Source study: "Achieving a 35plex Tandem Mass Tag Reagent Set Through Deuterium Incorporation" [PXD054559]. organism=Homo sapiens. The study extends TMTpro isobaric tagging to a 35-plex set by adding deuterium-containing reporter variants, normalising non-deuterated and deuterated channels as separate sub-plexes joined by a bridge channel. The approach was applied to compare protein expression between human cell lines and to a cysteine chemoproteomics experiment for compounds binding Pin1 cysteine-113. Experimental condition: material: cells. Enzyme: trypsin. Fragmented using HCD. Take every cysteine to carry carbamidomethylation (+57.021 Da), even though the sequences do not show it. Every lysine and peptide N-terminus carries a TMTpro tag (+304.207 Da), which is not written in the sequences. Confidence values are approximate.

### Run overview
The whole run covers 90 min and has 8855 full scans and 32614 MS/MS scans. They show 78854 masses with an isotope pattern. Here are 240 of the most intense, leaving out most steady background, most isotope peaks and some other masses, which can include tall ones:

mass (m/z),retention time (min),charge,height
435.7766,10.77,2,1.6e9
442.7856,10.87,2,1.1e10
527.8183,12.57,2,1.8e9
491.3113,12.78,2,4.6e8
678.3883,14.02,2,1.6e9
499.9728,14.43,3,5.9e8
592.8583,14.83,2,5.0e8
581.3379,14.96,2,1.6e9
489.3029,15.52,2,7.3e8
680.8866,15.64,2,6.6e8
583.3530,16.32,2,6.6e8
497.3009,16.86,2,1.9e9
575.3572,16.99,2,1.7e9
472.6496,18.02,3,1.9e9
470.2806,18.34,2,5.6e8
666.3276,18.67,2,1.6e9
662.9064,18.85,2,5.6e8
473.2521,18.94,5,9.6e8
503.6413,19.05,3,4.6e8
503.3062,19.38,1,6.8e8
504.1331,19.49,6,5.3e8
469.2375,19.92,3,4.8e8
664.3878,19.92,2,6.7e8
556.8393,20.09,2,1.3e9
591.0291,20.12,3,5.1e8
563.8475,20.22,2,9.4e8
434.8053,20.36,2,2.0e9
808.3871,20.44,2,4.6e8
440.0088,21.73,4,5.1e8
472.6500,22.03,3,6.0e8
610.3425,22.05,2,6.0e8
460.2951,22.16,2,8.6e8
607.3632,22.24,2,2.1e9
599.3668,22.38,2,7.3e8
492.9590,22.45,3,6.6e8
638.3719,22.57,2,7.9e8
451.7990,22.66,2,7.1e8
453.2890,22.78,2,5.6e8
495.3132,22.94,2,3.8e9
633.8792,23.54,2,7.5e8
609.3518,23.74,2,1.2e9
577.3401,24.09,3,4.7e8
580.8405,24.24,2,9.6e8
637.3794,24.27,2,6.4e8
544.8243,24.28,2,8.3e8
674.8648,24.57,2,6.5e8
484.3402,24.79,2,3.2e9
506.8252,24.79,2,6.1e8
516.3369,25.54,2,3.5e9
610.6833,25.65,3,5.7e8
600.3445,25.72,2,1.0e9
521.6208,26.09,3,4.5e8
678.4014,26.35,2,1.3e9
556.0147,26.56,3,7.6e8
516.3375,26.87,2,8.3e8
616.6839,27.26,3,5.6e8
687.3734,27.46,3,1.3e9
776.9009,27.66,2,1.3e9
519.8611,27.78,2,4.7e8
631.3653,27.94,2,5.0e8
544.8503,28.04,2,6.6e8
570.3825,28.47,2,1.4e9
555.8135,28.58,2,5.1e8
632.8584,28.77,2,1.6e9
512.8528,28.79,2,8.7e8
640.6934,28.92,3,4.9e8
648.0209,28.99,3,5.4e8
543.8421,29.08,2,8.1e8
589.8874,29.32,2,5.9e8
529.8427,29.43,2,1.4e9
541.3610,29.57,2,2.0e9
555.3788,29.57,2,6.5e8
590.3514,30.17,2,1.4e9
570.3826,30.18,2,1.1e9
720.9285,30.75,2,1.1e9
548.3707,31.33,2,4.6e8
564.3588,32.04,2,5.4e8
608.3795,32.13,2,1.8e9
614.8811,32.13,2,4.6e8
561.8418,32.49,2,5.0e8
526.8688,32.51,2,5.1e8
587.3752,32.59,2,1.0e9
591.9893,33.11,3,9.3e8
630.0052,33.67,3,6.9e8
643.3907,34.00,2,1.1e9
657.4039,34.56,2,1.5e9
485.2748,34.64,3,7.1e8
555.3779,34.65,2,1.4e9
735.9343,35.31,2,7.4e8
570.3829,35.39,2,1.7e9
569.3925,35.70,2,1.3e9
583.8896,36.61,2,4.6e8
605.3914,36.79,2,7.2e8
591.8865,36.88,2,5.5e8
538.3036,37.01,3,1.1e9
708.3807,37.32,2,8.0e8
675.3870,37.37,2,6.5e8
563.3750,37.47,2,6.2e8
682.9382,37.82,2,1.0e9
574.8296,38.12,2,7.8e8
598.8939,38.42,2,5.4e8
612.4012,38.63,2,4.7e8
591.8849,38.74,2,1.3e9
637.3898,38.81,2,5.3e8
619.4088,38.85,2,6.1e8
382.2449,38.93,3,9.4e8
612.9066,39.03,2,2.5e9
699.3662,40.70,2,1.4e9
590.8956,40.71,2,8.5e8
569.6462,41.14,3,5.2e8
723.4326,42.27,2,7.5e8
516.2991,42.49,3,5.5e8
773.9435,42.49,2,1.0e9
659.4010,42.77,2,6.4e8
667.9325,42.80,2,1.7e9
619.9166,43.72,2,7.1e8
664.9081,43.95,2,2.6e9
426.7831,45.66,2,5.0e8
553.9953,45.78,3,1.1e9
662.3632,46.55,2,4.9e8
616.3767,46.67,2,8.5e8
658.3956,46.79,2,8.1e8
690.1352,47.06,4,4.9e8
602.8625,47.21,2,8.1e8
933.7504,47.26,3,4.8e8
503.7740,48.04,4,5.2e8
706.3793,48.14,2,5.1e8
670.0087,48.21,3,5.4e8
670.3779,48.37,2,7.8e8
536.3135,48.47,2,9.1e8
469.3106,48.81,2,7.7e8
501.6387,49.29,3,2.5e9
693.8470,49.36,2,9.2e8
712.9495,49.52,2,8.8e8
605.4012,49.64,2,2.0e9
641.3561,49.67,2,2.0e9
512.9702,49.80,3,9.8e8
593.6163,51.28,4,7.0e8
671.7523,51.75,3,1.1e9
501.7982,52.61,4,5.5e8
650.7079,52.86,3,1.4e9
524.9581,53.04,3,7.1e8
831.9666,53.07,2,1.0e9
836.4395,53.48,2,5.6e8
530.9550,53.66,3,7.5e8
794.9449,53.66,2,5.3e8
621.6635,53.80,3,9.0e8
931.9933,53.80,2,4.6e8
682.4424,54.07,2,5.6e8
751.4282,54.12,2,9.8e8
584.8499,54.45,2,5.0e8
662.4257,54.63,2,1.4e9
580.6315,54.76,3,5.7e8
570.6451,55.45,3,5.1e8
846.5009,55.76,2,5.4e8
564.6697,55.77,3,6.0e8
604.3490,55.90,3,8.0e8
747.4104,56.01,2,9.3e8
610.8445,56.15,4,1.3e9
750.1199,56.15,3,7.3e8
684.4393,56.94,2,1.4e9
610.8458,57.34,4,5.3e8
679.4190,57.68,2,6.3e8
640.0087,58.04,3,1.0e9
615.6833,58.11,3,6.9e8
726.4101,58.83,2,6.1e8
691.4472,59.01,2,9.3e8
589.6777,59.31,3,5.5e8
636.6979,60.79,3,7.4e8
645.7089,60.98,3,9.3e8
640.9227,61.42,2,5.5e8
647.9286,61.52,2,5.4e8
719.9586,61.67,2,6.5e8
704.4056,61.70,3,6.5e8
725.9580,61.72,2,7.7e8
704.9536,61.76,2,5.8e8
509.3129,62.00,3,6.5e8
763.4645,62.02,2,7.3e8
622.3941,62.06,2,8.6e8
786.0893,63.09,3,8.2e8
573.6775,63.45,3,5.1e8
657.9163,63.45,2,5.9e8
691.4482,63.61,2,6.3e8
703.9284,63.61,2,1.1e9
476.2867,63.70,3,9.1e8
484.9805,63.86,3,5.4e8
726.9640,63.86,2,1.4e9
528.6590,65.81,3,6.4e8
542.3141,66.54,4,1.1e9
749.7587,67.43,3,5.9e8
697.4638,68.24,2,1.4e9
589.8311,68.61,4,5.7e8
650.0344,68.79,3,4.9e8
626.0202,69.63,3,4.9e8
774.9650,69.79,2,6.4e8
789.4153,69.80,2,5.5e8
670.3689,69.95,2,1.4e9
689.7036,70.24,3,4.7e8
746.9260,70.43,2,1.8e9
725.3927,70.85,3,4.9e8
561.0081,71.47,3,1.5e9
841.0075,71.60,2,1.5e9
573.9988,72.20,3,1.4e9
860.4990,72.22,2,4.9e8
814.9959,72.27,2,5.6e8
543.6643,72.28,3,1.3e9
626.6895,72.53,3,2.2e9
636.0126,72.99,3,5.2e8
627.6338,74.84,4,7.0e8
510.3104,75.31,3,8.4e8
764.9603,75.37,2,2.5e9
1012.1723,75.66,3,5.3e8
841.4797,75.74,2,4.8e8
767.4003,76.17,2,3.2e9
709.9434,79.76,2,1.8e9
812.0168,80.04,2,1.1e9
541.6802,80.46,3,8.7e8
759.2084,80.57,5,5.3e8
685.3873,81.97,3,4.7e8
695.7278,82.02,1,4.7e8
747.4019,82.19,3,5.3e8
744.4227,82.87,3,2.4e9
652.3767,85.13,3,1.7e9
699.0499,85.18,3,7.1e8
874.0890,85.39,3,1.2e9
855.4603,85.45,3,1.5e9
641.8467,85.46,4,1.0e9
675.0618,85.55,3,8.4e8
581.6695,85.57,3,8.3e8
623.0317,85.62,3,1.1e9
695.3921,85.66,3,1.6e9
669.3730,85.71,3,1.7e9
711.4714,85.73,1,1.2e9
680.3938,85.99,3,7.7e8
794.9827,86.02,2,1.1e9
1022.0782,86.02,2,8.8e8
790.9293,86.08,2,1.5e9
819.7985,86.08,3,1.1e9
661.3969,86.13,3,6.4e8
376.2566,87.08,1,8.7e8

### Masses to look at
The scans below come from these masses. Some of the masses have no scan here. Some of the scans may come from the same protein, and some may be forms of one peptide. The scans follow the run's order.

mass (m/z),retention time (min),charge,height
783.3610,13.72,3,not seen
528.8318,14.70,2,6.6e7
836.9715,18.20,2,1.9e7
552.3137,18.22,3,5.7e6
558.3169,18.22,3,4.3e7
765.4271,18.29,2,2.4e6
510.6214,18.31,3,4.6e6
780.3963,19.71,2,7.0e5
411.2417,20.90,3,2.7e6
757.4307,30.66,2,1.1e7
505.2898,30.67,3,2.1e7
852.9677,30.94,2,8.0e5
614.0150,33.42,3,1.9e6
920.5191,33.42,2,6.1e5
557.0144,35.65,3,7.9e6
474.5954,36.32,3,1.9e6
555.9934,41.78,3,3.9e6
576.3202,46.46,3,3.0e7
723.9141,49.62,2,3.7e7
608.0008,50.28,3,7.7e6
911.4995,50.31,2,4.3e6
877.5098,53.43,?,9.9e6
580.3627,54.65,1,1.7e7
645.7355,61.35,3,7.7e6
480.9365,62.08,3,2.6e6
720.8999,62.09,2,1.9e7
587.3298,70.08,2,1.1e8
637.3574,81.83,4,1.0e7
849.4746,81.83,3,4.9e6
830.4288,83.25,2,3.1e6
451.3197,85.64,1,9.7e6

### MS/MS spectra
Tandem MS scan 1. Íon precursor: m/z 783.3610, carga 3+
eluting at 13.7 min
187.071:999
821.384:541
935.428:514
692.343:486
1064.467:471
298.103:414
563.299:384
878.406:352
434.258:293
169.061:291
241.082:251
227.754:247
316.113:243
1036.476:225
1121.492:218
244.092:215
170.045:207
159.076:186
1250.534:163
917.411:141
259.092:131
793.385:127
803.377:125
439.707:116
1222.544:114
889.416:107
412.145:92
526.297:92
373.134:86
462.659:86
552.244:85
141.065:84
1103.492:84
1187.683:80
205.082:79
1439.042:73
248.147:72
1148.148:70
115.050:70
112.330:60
Candidate: no peptide assigned

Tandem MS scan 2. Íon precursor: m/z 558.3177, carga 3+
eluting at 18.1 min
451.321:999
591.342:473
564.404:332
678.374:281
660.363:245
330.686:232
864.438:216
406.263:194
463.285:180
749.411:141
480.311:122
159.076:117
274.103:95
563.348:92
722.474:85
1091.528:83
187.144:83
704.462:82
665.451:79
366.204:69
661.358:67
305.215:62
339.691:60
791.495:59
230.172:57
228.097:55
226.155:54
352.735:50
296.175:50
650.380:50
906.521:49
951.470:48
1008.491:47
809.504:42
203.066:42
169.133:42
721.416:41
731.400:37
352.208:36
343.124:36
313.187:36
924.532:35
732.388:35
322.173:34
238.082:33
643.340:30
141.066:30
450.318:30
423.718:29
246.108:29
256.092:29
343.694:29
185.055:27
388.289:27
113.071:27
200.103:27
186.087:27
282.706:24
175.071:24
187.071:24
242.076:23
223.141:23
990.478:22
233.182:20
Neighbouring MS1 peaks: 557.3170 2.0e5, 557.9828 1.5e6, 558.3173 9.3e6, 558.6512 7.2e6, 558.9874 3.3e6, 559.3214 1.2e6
Candidate: TGQSADSGTIK [99%]
Protein: Golgi-associated PDZ and coiled-coil motif-containing protein (GOPC, Q9HD26)
Peaks accounted for: 451.321 is y1 | 591.342 is b3 | 564.404 is y2 | 678.374 is b4 | 660.363 is b4-18 | 864.438 is b6 | 406.263 is b1 | 463.285 is b2 | 749.411 is b5 | 159.076 is internal SA | 274.103 is internal SAD | 563.348 is a3 | 722.474 is y4 | 1091.528 is b9-18 | 704.462 is y4-18 | 665.451 is y3 | 305.215 is cleaved tag | 791.495 is y5-18 | 228.097 is internal SGT-18 | 352.735 is y4-18(2+) | 650.380 is a4 | 906.521 is y6-18 | 951.470 is b7 | 1008.491 is b8 | 809.504 is y5 | 203.066 is internal DS | 721.416 is a5 | 731.400 is b5-18 | 924.532 is y6 | 732.388 is b5-17 | 141.066 is internal SA-18 | 246.108 is internal SGT | 256.092 is internal SAD-18 | 185.055 is internal DS-18 | 186.087 is internal GQ | 282.706 is y2(2+) | 175.071 is internal DS-28 | 187.071 is internal AD | 990.478 is b8-18

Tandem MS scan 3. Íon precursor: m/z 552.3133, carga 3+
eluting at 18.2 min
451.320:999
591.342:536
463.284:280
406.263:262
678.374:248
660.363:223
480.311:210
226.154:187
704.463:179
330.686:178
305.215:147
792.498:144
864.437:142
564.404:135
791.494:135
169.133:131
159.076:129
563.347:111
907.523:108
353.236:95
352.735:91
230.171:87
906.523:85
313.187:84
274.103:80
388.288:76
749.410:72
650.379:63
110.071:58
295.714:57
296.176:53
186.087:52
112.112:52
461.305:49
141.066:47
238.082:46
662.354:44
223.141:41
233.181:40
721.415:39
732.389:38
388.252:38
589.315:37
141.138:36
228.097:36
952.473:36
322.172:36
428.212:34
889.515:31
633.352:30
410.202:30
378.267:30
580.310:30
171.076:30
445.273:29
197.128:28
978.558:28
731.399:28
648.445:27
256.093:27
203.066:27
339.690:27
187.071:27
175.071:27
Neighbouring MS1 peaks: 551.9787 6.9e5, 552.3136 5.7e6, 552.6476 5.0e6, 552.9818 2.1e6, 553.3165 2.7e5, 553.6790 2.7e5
Relative to scan 2, this peptide measures about 18.01 Da lighter. Recurring here: that scan's b1, b2, b3, b4, b5, b6, y1 and y2. Shifted by that mass: scan 2's y4 to 704.463, y5 to 791.494, y6 to 906.523.
Candidate: TGQSADSGT[-18.0106]IK [85%]
Protein: Golgi-associated PDZ and coiled-coil motif-containing protein (GOPC, Q9HD26)
Peaks accounted for: 451.320 is y1 | 591.342 is b3 | 463.284 is b2 | 406.263 is b1 | 678.374 is b4 | 660.363 is b4-18 | 704.463 is y4 | 305.215 is cleaved tag | 864.437 is b6 | 564.404 is y2 | 791.494 is y5 | 169.133 is internal T[-18.0106]I-28 | 159.076 is internal SA | 563.347 is a3 | 352.735 is y4(2+) | 906.523 is y6 | 274.103 is internal SAD | 749.410 is b5 | 650.379 is a4 | 186.087 is internal GQ | 141.066 is internal GT[-18.0106] | 721.415 is a5 | 732.389 is b5-17 | 228.097 is internal SGT[-18.0106] | 378.267 is a1 | 445.273 is b2-18 | 197.128 is internal T[-18.0106]I | 731.399 is b5-18 | 256.093 is internal SAD-18 | 203.066 is internal DS | 187.071 is internal AD | 175.071 is internal DS-28

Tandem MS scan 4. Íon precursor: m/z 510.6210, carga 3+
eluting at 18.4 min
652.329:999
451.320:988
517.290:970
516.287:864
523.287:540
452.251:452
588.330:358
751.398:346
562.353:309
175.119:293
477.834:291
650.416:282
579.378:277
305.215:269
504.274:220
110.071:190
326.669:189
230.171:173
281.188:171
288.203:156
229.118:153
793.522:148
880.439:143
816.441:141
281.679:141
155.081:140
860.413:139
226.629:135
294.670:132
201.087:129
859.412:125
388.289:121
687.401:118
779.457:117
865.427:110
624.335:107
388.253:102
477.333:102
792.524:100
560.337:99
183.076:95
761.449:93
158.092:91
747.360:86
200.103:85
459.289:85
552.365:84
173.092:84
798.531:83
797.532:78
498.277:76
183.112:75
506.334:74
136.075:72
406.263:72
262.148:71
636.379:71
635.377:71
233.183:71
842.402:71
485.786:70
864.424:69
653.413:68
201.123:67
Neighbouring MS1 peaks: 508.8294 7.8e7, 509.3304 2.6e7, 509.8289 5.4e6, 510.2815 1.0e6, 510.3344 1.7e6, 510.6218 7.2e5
Candidate: M[+15.9949]AEVEAQK [99%]
Protein: Targeting protein for Xklp2 (TPX2, Q9ULW0)
Peaks accounted for: 652.329 is b3 | 451.320 is y1 | 523.287 is b2 | 452.251 is b1 | 588.330 is b3-64 | 751.398 is b4 | 562.353 is y2-17 | 650.416 is y3 | 579.378 is y2 | 305.215 is cleaved tag | 880.439 is b5 | 816.441 is b5-64 | 281.679 is y2-17(2+) | 687.401 is b4-64 | 779.457 is y4 | 624.335 is a3 | 761.449 is y4-18 | 459.289 is b2-64

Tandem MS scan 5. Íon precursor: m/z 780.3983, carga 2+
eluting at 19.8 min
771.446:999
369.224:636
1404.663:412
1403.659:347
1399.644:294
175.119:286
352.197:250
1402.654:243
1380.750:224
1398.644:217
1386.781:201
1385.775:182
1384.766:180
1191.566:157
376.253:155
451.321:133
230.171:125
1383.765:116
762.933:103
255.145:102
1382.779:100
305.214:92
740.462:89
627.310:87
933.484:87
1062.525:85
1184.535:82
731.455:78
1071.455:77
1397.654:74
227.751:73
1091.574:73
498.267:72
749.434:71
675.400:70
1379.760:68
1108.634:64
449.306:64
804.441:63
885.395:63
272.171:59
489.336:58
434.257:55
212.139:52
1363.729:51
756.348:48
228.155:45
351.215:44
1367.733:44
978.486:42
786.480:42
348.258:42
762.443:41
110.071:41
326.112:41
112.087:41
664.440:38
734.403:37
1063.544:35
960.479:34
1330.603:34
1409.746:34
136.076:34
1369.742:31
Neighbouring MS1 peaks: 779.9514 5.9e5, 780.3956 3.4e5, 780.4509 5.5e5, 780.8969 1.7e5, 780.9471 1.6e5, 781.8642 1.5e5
Candidate: ALGEEEEEPPR [99%]
Protein: Zinc finger protein 428 (ZNF428, Q96B54)
Peaks accounted for: 369.224 is y3 | 175.119 is y1 | 352.197 is y3-17 | 1191.566 is b8 | 376.253 is b1 | 255.145 is y2-17 | 305.214 is cleaved tag | 627.310 is y5 | 933.484 is b6 | 1062.525 is b7 | 1184.535 is y10 | 1071.455 is y9 | 498.267 is y4 | 675.400 is b4 | 804.441 is b5 | 885.395 is y7 | 272.171 is y2 | 489.336 is b2 | 756.348 is y6 | 351.215 is y3-18 | 348.258 is a1 | 112.087 is imm R-17

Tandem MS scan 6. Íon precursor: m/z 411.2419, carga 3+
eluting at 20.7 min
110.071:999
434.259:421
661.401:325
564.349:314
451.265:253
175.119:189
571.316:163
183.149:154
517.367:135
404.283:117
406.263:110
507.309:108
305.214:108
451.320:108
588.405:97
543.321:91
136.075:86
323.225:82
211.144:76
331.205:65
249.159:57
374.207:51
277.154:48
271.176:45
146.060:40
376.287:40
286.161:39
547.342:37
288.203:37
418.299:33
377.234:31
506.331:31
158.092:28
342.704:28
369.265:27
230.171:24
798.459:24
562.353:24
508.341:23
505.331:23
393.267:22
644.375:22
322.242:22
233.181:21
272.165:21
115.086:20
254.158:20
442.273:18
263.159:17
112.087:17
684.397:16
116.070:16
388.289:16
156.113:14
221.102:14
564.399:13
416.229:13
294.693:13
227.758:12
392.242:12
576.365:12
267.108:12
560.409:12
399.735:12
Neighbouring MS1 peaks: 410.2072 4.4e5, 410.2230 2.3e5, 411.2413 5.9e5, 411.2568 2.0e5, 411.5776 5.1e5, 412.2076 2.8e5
Candidate: EHPLYLR [99%]
Protein: Ras association domain-containing protein 3 (RASSF3, Q86WH2)
Peaks accounted for: 110.071 is imm H | 434.259 is b1 | 661.401 is y5 | 564.349 is y4 | 451.265 is y3 | 175.119 is y1 | 571.316 is b2 | 183.149 is internal PL-28 | 406.263 is a1 | 305.214 is cleaved tag | 543.321 is a2 | 136.075 is imm Y | 211.144 is internal PL | 331.205 is y5(2+) | 374.207 is internal PLY | 277.154 is b2-18(2+) | 271.176 is y2-17 | 286.161 is b2(2+) | 288.203 is y2 | 158.092 is y1-17 | 798.459 is y6 | 644.375 is y5-17 | 112.087 is imm R-17 | 399.735 is y6(2+)

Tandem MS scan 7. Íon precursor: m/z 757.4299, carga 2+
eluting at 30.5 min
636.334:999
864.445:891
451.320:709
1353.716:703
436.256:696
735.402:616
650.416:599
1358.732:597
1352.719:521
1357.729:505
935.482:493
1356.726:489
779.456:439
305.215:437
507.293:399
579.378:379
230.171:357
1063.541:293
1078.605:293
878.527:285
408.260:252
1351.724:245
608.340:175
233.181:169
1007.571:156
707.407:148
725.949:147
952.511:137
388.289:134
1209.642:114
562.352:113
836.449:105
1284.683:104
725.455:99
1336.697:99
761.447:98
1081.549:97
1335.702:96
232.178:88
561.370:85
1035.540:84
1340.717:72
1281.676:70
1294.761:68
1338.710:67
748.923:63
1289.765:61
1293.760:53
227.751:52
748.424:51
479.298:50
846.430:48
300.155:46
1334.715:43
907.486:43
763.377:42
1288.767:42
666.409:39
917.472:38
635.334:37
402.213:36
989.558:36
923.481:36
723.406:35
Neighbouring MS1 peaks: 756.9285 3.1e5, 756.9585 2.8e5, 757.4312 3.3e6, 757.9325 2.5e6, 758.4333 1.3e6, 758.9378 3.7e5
Relative to scan 4, this peptide measures about 16.00 Da lighter. Shared peaks include scan 4's y1, y2, y3 and y4. Shifted by that mass: scan 4's b1 to 436.256, b2 to 507.293, b3 to 636.334, b4 to 735.402, b5 to 864.445.
Candidate: MAEVEAQK [99%]
Protein: Targeting protein for Xklp2 (TPX2, Q9ULW0)
Peaks accounted for: 636.334 is b3 | 864.445 is b5 | 451.320 is y1 | 436.256 is b1 | 735.402 is b4 | 650.416 is y3 | 935.482 is b6 | 779.456 is y4 | 305.215 is cleaved tag | 507.293 is b2 | 579.378 is y2 | 1063.541 is b7 | 1078.605 is y7 | 878.527 is y5 | 408.260 is a1 | 608.340 is a3 | 1007.571 is y6 | 707.407 is a4 | 562.352 is y2-17 | 836.449 is a5 | 761.447 is y4-18 | 561.370 is y2-18 | 1035.540 is a7 | 748.923 is precursor-17(2+) | 748.424 is precursor-18(2+) | 479.298 is a2 | 846.430 is b5-18 | 300.155 is internal AEV | 907.486 is a6 | 917.472 is b6-18 | 989.558 is y6-18

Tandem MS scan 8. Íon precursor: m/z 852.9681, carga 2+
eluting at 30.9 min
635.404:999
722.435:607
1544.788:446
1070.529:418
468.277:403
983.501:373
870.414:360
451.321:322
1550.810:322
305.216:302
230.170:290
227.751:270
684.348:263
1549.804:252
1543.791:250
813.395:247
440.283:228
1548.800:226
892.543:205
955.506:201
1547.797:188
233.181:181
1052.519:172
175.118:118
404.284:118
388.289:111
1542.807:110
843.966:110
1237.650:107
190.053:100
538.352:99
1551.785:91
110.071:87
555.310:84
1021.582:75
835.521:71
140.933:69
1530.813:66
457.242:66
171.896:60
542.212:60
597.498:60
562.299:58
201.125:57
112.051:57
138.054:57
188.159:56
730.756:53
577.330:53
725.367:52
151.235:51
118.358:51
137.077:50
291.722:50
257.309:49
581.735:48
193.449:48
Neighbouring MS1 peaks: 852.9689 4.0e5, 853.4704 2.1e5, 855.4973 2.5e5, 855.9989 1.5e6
Candidate: YSEEGLSPSK [99%]
Protein: Bromodomain adjacent to zinc finger domain protein 2A (BAZ2A, Q9UIF9)
Peaks accounted for: 635.404 is y3 | 722.435 is y4 | 1070.529 is b7 | 468.277 is b1 | 983.501 is b6 | 870.414 is b5 | 451.321 is y1 | 305.216 is cleaved tag | 684.348 is b3 | 813.395 is b4 | 440.283 is a1 | 892.543 is y6 | 955.506 is a6 | 1052.519 is b7-18 | 843.966 is precursor-18(2+) | 1237.650 is y9 | 538.352 is y2 | 555.310 is b2 | 1021.582 is y7 | 835.521 is y5 | 201.125 is internal LS

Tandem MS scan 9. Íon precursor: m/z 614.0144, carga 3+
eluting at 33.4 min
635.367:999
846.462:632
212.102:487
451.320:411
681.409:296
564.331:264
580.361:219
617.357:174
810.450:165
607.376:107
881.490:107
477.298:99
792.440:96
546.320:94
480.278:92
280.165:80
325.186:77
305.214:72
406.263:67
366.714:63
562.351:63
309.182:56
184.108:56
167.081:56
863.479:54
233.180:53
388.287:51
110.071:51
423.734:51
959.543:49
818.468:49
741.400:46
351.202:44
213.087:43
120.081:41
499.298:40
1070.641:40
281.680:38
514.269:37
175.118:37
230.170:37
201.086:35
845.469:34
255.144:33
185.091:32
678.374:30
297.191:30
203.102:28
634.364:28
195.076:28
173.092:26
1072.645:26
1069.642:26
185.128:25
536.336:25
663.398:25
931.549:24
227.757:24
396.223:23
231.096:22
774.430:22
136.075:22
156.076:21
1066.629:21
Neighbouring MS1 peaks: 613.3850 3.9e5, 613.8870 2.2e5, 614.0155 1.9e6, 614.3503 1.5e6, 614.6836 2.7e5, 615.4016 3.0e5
Candidate: TASAPNLAETEK [99%]
Protein: Liprin-beta-1 (PPFIBP1, Q86W92)
Peaks accounted for: 635.367 is b4 | 846.462 is b6 | 212.102 is internal PN | 451.320 is y1 | 681.409 is y3 | 564.331 is b3 | 580.361 is y2 | 617.357 is b4-18 | 810.450 is y4 | 607.376 is a4 | 881.490 is y5 | 477.298 is b2 | 792.440 is y4-18 | 546.320 is b3-18 | 325.186 is internal PNL | 305.214 is cleaved tag | 406.263 is b1 | 562.351 is y2-18 | 184.108 is internal PN-28 | 863.479 is y5-18 | 959.543 is b7 | 818.468 is a6 | 213.087 is internal ET-18 | 281.680 is y2-18(2+) | 201.086 is internal AE | 203.102 is internal ET-28 | 173.092 is internal AE-28 | 185.128 is internal LA | 536.336 is a3 | 663.398 is y3-18 | 931.549 is a7 | 396.223 is internal APNL | 231.096 is internal ET

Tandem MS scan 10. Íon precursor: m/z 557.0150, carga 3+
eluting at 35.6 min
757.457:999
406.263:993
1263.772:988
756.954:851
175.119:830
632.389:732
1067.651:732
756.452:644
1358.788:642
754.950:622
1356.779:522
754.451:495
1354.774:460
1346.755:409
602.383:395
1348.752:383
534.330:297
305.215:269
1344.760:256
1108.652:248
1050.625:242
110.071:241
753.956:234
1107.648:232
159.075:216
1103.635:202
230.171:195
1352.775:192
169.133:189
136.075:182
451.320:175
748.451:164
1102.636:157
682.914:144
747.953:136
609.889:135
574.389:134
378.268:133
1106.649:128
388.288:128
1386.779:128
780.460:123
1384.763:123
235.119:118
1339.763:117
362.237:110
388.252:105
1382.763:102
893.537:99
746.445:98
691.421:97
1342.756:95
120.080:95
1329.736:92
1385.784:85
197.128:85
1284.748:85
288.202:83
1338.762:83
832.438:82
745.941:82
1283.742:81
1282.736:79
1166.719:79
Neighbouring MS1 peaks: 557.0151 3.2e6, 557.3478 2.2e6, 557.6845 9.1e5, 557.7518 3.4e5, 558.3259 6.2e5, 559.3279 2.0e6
Candidate: TPVPSKYIR [99%]
Protein: Coatomer subunit gamma-2 (COPG2, Q9UBF2)
Peaks accounted for: 406.263 is b1 | 1263.772 is y8 | 175.119 is y1 | 632.389 is y8(2+) | 1067.651 is y6 | 602.383 is b3 | 534.330 is y6(2+) | 305.215 is cleaved tag | 1050.625 is y6-17 | 136.075 is imm Y | 609.889 is b6(2+) | 574.389 is a3 | 378.268 is a1 | 780.460 is internal PSKY | 893.537 is internal PSKYI | 691.421 is b7(2+) | 288.202 is y2 | 1166.719 is y7

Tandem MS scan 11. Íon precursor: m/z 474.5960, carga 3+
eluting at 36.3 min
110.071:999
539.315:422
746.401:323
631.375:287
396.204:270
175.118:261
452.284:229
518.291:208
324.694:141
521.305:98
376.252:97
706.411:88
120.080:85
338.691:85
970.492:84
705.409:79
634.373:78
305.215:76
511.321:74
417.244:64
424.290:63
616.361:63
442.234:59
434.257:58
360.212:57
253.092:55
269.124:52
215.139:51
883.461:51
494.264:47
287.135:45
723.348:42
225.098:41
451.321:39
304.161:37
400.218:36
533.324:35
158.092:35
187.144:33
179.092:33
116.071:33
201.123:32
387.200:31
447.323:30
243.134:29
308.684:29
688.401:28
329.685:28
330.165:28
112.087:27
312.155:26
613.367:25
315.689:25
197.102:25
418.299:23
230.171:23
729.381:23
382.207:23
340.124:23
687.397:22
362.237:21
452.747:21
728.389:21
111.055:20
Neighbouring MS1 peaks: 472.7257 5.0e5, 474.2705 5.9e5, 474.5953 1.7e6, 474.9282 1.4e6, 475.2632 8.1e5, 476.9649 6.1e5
Candidate: FSHDLTLER [99%]
Protein: Zinc finger CCCH domain-containing protein 15 (ZC3H15, Q8WU90)
Peaks accounted for: 110.071 is imm H | 539.315 is b2 | 746.401 is y6 | 631.375 is y5 | 396.204 is b4(2+) | 175.118 is y1 | 452.284 is b1 | 518.291 is y4 | 521.305 is b2-18 | 120.080 is imm F | 338.691 is b3(2+) | 970.492 is y8 | 305.215 is cleaved tag | 511.321 is a2 | 417.244 is y3 | 424.290 is a1 | 442.234 is y7(2+) | 253.092 is internal HD | 215.139 is internal LT | 883.461 is y7 | 494.264 is b6-18(2+) | 287.135 is y2-17 | 225.098 is internal SH | 304.161 is y2 | 400.218 is y3-17 | 158.092 is y1-17 | 187.144 is internal LT-28 | 387.200 is b4-18(2+) | 243.134 is internal LE | 329.685 is b3-18(2+) | 330.165 is internal DLT | 112.087 is imm R-17 | 312.155 is internal DLT-18 | 613.367 is y5-18 | 197.102 is internal SH-28 | 729.381 is y6-17 | 340.124 is internal SHD | 452.747 is b5(2+) | 728.389 is y6-18

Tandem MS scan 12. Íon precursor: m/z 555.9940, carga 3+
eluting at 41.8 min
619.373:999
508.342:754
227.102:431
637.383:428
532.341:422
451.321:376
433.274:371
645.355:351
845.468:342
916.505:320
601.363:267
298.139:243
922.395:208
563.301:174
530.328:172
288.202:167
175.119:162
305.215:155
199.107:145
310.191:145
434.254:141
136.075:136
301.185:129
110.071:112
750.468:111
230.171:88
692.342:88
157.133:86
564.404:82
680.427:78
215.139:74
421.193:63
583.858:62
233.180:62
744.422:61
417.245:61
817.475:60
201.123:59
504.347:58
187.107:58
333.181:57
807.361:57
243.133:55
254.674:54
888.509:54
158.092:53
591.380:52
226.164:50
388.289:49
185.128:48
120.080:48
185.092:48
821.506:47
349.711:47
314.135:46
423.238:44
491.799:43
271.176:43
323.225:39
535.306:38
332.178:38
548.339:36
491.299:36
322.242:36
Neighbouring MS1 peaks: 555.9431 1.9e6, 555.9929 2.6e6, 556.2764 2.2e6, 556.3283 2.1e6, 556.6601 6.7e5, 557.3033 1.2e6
Candidate: QVSPEALEGK [99%]
Protein: DNA excision repair protein ERCC-5 (ERCC5, P28715)
Peaks accounted for: 619.373 is b3 | 508.342 is y2 | 227.102 is internal PE | 637.383 is y3 | 532.341 is b2 | 451.321 is y1 | 433.274 is b1 | 845.468 is b5 | 916.505 is b6 | 601.363 is b3-18 | 298.139 is internal PEA | 305.215 is cleaved tag | 199.107 is internal PE-28 | 310.191 is y3-18(2+) | 750.468 is y4 | 157.133 is internal AL-28 | 215.139 is internal LE-28 | 817.475 is a5 | 504.347 is a2 | 187.107 is internal VS | 243.133 is internal LE | 254.674 is y2(2+) | 888.509 is a6 | 591.380 is a3 | 226.164 is y1(2+) | 185.128 is internal AL | 185.092 is internal SP | 821.506 is y5 | 314.135 is internal SPE

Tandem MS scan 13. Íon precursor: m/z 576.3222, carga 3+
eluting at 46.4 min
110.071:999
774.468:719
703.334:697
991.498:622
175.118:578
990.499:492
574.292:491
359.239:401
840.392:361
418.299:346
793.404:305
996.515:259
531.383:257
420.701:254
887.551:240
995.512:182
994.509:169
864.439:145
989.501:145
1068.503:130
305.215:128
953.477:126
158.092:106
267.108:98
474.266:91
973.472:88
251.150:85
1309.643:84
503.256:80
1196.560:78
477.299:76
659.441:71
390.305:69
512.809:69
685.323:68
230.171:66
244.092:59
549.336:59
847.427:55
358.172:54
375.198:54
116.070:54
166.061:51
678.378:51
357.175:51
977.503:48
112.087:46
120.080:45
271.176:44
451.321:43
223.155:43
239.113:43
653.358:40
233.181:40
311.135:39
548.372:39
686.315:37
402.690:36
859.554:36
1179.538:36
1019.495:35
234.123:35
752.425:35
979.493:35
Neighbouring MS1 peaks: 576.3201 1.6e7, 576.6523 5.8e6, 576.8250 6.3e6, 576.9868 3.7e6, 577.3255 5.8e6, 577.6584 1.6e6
Candidate: LLQDLHEAQAER [90%]
Protein: Bromodomain-containing protein 9 (BRD9, Q9H8M2)
Peaks accounted for: 110.071 is imm H | 774.468 is b4 | 703.334 is y6 | 175.118 is y1 | 574.292 is y5 | 840.392 is y7 | 418.299 is b1 | 531.383 is b2 | 420.701 is y7(2+) | 887.551 is b5 | 1068.503 is y9 | 305.215 is cleaved tag | 953.477 is y8 | 158.092 is y1-17 | 267.108 is internal HE | 251.150 is internal LH | 1309.643 is y11 | 503.256 is y4 | 1196.560 is y10 | 659.441 is b3 | 390.305 is a1 | 512.809 is b6(2+) | 685.323 is y6-18 | 244.092 is internal QD | 358.172 is y3-17 | 375.198 is y3 | 357.175 is internal LQD | 112.087 is imm R-17 | 223.155 is internal LH-28 | 239.113 is internal HE-28 | 686.315 is y6-17 | 859.554 is a5 | 1179.538 is y10-17

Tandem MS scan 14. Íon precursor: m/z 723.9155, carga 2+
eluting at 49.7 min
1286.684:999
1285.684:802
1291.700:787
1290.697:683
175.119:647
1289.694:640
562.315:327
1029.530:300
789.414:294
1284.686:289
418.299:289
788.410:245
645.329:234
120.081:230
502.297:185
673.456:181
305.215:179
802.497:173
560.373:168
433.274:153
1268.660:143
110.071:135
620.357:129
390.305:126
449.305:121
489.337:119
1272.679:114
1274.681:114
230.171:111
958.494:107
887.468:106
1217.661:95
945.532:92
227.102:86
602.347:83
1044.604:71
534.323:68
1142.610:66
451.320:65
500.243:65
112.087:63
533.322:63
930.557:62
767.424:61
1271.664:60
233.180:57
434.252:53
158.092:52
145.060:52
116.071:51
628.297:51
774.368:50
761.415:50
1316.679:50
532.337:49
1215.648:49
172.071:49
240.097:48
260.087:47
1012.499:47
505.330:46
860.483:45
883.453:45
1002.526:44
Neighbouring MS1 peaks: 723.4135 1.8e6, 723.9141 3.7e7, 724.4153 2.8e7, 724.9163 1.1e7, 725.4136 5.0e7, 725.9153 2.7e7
Candidate: LAALEQNVER [99%]
Protein: Bromodomain adjacent to zinc finger domain protein 2A (BAZ2A, Q9UIF9)
Peaks accounted for: 175.119 is y1 | 1029.530 is y9 | 418.299 is b1 | 645.329 is y5 | 673.456 is b4 | 305.215 is cleaved tag | 802.497 is b5 | 560.373 is b3 | 390.305 is a1 | 489.337 is b2 | 958.494 is y8 | 887.468 is y7 | 1044.604 is b7 | 500.243 is y4-17 | 112.087 is imm R-17 | 930.557 is b6 | 158.092 is y1-17 | 628.297 is y5-17 | 774.368 is y6 | 1012.499 is y9-17

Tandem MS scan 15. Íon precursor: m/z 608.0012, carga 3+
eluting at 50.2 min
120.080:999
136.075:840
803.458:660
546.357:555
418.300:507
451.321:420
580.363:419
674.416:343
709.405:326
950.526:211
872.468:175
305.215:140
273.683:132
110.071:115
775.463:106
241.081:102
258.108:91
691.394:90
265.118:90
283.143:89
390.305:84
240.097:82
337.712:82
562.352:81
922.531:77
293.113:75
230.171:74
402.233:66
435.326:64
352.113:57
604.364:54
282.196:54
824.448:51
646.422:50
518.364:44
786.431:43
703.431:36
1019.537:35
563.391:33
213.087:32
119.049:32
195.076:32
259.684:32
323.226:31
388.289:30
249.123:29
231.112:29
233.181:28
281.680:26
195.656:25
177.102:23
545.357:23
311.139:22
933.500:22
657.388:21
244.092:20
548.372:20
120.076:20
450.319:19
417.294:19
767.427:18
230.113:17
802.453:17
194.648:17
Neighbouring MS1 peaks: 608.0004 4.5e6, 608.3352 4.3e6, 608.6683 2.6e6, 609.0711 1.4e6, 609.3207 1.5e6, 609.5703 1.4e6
Candidate: LQQEFYEEK [99%]
Protein: B-cell CLL/lymphoma 9 protein (BCL9, O00512)
Peaks accounted for: 120.080 is imm F | 136.075 is imm Y | 803.458 is b4 | 546.357 is b2 | 418.300 is b1 | 451.321 is y1 | 580.363 is y2 | 674.416 is b3 | 709.405 is y3 | 950.526 is b5 | 872.468 is y4 | 305.215 is cleaved tag | 775.463 is a4 | 258.108 is internal QE | 691.394 is y3-18 | 265.118 is internal YE-28 | 283.143 is internal FY-28 | 390.305 is a1 | 240.097 is internal QE-18 | 562.352 is y2-18 | 922.531 is a5 | 293.113 is internal YE | 646.422 is a3 | 518.364 is a2 | 786.431 is b4-17 | 1019.537 is y5 | 281.680 is y2-18(2+) | 311.139 is internal FY | 933.500 is b5-17 | 657.388 is b3-17 | 230.113 is internal QE-28

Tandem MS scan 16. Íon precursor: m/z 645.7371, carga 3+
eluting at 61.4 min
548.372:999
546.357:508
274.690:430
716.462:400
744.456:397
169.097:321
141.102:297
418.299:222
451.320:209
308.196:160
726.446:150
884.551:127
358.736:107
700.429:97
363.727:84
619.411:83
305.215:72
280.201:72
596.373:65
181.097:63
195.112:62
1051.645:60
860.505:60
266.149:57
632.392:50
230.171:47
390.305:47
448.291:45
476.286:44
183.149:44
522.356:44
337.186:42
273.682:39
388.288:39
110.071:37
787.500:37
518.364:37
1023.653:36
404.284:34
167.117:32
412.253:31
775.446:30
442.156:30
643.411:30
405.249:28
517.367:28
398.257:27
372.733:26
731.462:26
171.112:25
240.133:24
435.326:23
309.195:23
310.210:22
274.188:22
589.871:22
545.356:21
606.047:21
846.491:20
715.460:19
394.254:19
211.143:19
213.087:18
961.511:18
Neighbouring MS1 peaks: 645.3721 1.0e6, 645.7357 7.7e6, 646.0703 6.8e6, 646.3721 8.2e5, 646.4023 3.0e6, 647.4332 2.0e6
Candidate: LQPTPPIPAPAPK [99%]
Protein: B-cell CLL/lymphoma 9 protein (BCL9, O00512)
Peaks accounted for: 548.372 is y2 | 546.357 is b2 | 274.690 is y2(2+) | 716.462 is y4 | 744.456 is b4 | 169.097 is internal PA | 141.102 is internal PA-28 | 418.299 is b1 | 451.320 is y1 | 308.196 is internal PPI | 726.446 is b4-18 | 884.551 is y6 | 358.736 is y4(2+) | 619.411 is y3 | 305.215 is cleaved tag | 596.373 is y9(2+) | 195.112 is internal PP | 1051.645 is b7 | 266.149 is internal PAP | 390.305 is a1 | 476.286 is internal PPIPA | 183.149 is internal PI-28 | 337.186 is internal PAPA | 787.500 is y5 | 518.364 is a2 | 1023.653 is a7 | 167.117 is internal PP-28 | 643.411 is b3 | 405.249 is internal PPIP | 240.133 is internal APA | 310.210 is y3(2+) | 394.254 is y5(2+) | 211.143 is internal PI

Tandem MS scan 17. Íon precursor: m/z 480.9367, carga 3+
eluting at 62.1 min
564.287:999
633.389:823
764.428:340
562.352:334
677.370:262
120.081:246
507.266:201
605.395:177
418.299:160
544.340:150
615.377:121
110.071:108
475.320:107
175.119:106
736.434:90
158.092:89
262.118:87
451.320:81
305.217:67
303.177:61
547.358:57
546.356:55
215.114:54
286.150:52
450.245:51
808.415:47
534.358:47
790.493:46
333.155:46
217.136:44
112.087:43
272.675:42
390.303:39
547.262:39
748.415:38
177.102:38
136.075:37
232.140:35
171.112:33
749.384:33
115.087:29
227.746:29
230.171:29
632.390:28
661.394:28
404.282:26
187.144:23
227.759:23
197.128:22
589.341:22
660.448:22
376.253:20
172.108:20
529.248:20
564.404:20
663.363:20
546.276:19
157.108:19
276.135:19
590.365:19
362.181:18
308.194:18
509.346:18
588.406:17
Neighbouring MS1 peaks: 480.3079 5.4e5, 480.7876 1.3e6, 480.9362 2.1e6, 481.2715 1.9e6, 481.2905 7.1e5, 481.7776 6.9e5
Candidate: LGSAMIGGFAGR [99%]
Protein: Myelin expression factor 2 (MYEF2, Q9P2K5)
Peaks accounted for: 564.287 is y6 | 633.389 is b4 | 764.428 is b5 | 562.352 is b3 | 677.370 is y7 | 120.081 is imm F | 507.266 is y5 | 605.395 is a4 | 418.299 is b1 | 544.340 is b3-18 | 615.377 is b4-18 | 475.320 is b2 | 175.119 is y1 | 736.434 is a5 | 158.092 is y1-17 | 262.118 is internal GGF | 305.217 is cleaved tag | 303.177 is y3 | 215.114 is y2-17 | 286.150 is y3-17 | 450.245 is y4 | 808.415 is y8 | 534.358 is a3 | 333.155 is internal GGFA | 112.087 is imm R-17 | 390.303 is a1 | 547.262 is y6-17 | 232.140 is y2 | 171.112 is internal IG | 157.108 is y1-18 | 276.135 is internal GFA

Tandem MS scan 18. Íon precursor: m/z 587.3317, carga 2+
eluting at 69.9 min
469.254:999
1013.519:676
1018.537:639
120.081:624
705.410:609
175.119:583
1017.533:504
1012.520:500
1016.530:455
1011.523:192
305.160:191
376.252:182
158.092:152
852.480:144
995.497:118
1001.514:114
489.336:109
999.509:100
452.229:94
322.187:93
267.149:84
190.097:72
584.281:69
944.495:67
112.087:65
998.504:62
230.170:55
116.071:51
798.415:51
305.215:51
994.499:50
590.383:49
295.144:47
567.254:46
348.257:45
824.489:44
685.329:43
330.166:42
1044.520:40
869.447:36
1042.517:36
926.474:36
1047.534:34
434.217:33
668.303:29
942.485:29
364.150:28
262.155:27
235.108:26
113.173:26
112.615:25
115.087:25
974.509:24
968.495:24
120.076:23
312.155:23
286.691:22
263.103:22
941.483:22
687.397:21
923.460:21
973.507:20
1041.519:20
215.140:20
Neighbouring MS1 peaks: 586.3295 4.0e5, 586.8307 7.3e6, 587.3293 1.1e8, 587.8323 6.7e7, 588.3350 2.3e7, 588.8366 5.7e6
Candidate: ALTDFFR [99%]
Protein: Grancalcin (GCA, P28676)
Peaks accounted for: 469.254 is y3 | 120.081 is imm F | 705.410 is b4 | 175.119 is y1 | 305.160 is y2-17 | 376.252 is b1 | 158.092 is y1-17 | 852.480 is b5 | 489.336 is b2 | 452.229 is y3-17 | 322.187 is y2 | 267.149 is internal FF-28 | 584.281 is y4 | 112.087 is imm R-17 | 798.415 is y6 | 305.215 is cleaved tag | 590.383 is b3 | 295.144 is internal FF | 567.254 is y4-17 | 348.257 is a1 | 824.489 is a5 | 685.329 is y5 | 330.166 is internal LTD | 668.303 is y5-17 | 364.150 is internal TDF | 235.108 is internal DF-28 | 312.155 is internal LTD-18 | 263.103 is internal DF | 687.397 is b4-18 | 215.140 is internal LT

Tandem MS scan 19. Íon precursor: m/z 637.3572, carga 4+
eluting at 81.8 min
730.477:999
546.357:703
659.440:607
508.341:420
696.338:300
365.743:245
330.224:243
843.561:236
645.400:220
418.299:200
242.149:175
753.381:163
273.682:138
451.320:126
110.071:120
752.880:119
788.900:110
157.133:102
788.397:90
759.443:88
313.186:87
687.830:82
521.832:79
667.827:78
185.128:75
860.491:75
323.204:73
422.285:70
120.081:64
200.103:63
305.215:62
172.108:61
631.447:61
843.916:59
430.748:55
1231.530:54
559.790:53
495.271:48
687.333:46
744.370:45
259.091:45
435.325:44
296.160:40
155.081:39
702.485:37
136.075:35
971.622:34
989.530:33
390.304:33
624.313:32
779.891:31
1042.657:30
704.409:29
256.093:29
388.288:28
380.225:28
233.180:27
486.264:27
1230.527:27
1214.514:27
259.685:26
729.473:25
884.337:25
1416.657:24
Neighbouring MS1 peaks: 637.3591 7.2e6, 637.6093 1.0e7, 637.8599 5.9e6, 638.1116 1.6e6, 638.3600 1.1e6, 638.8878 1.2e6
Candidate: LQLALQALGSEEETNHGK [99%]
Protein: Liprin-beta-1 (PPFIBP1, Q86W92)
Peaks accounted for: 730.477 is b4 | 546.357 is b2 | 659.440 is b3 | 508.341 is y2 | 696.338 is y10(2+) | 843.561 is b5 | 645.400 is y3 | 418.299 is b1 | 242.149 is internal QL | 753.381 is y11(2+) isotope | 451.320 is y1 | 110.071 is imm H | 752.880 is y11(2+) | 788.900 is y12(2+) isotope | 157.133 is internal LA-28 | 788.397 is y12(2+) | 759.443 is y4 | 313.186 is internal QLA | 687.830 is y10-17(2+) | 667.827 is y9(2+) | 185.128 is internal LA | 860.491 is y5 | 323.204 is y3(2+) | 200.103 is internal QA | 305.215 is cleaved tag | 172.108 is internal QA-28 | 631.447 is a3 | 843.916 is y13-17(2+) | 430.748 is y5(2+) | 559.790 is y7(2+) | 495.271 is y6(2+) | 687.333 is y10-18(2+) | 744.370 is y11-17(2+) | 259.091 is internal EE | 702.485 is a4 | 971.622 is b6 | 989.530 is y6 | 390.304 is a1 | 624.313 is y8(2+) | 779.891 is y12-17(2+) | 1042.657 is b7 | 380.225 is y4(2+) | 486.264 is y6-18(2+)

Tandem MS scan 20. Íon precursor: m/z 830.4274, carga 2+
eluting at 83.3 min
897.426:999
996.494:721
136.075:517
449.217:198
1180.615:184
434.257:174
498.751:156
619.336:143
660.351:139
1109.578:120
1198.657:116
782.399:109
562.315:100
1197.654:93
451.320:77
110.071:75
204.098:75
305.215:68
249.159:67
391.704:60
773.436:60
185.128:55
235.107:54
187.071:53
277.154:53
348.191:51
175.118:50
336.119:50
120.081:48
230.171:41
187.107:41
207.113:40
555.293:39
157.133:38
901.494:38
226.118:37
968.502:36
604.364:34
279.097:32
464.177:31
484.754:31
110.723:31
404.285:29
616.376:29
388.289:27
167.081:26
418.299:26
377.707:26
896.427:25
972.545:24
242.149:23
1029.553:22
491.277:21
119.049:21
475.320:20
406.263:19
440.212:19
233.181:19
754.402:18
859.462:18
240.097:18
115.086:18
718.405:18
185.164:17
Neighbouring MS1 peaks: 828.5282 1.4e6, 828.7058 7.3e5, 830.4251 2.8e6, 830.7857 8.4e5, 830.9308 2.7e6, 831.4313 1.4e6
Candidate: EQGYDVIAYLAN [99%]
Protein: Argininosuccinate synthase (ASS1, P00966)
Peaks accounted for: 897.426 is b5 | 996.494 is b6 | 136.075 is imm Y | 1180.615 is b8 | 434.257 is b1 | 619.336 is b3 | 1109.578 is b7 | 782.399 is b4 | 562.315 is b2 | 204.098 is y2 | 305.215 is cleaved tag | 249.159 is internal YL-28 | 185.128 is internal IA | 235.107 is internal AY | 187.071 is y2-17 | 277.154 is internal YL | 348.191 is internal IAY | 336.119 is internal GYD | 207.113 is internal AY-28 | 157.133 is internal IA-28 | 968.502 is a6 | 279.097 is internal YD | 464.177 is internal QGYD | 406.263 is a1 | 754.402 is a4

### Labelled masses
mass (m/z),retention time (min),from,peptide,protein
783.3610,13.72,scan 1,no label,-
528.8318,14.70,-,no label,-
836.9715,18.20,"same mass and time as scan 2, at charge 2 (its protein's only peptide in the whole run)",TGQSADSGTIK,GOPC (rests on one peptide)
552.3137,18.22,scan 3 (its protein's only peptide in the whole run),TGQSADSGT[-18.0106]IK,GOPC (rests on one peptide)
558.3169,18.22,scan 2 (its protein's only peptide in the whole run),TGQSADSGTIK,GOPC (rests on one peptide)
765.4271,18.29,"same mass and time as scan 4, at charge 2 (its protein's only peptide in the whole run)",M[+15.9949]AEVEAQK,TPX2 (rests on one peptide)
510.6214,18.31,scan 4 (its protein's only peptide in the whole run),M[+15.9949]AEVEAQK,TPX2 (rests on one peptide)
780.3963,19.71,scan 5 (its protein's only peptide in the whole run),ALGEEEEEPPR,ZNF428 (rests on one peptide)
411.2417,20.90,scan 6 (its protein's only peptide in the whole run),EHPLYLR,RASSF3 (rests on one peptide)
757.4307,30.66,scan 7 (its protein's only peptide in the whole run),MAEVEAQK,TPX2 (rests on one peptide)
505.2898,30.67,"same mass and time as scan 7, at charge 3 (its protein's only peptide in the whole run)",MAEVEAQK,TPX2 (rests on one peptide)
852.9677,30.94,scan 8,YSEEGLSPSK,BAZ2A
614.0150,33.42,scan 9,TASAPNLAETEK,PPFIBP1
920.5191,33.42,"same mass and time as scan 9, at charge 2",TASAPNLAETEK,PPFIBP1
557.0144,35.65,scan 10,TPVPSKYIR,COPG2
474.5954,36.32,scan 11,FSHDLTLER,ZC3H15
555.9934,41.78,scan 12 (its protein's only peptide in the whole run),QVSPEALEGK,ERCC5 (rests on one peptide)
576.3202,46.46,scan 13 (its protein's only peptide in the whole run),LLQDLHEAQAER,BRD9 (rests on one peptide)
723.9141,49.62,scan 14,LAALEQNVER,BAZ2A
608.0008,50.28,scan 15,LQQEFYEEK,BCL9
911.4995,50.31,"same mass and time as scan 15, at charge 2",LQQEFYEEK,BCL9
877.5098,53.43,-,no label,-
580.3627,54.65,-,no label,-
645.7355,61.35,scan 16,LQPTPPIPAPAPK,BCL9
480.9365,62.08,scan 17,LGSAMIGGFAGR,MYEF2
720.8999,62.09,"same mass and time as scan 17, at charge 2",LGSAMIGGFAGR,MYEF2
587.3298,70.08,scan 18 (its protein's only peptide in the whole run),ALTDFFR,GCA (rests on one peptide)
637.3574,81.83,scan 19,LQLALQALGSEEETNHGK,PPFIBP1
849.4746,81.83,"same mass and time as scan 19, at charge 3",LQLALQALGSEEETNHGK,PPFIBP1
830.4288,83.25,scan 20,EQGYDVIAYLAN,ASS1
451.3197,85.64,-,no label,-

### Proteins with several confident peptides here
- Scans 8 and 14: 2 peptides of Bromodomain adjacent to zinc finger domain protein 2A (BAZ2A, Q9UIF9). These scans cover residues 1590-1599 and 1777-1786 of its 1905 residues.
- Scans 9 and 19: 2 peptides of Liprin-beta-1 (PPFIBP1, Q86W92). These scans cover residues 538-549 and 701-718 of its 1011 residues.
- Scans 15 and 16: 2 peptides of B-cell CLL/lymphoma 9 protein (BCL9, O00512). These scans cover residues 254-266 and 475-483 of its 1426 residues.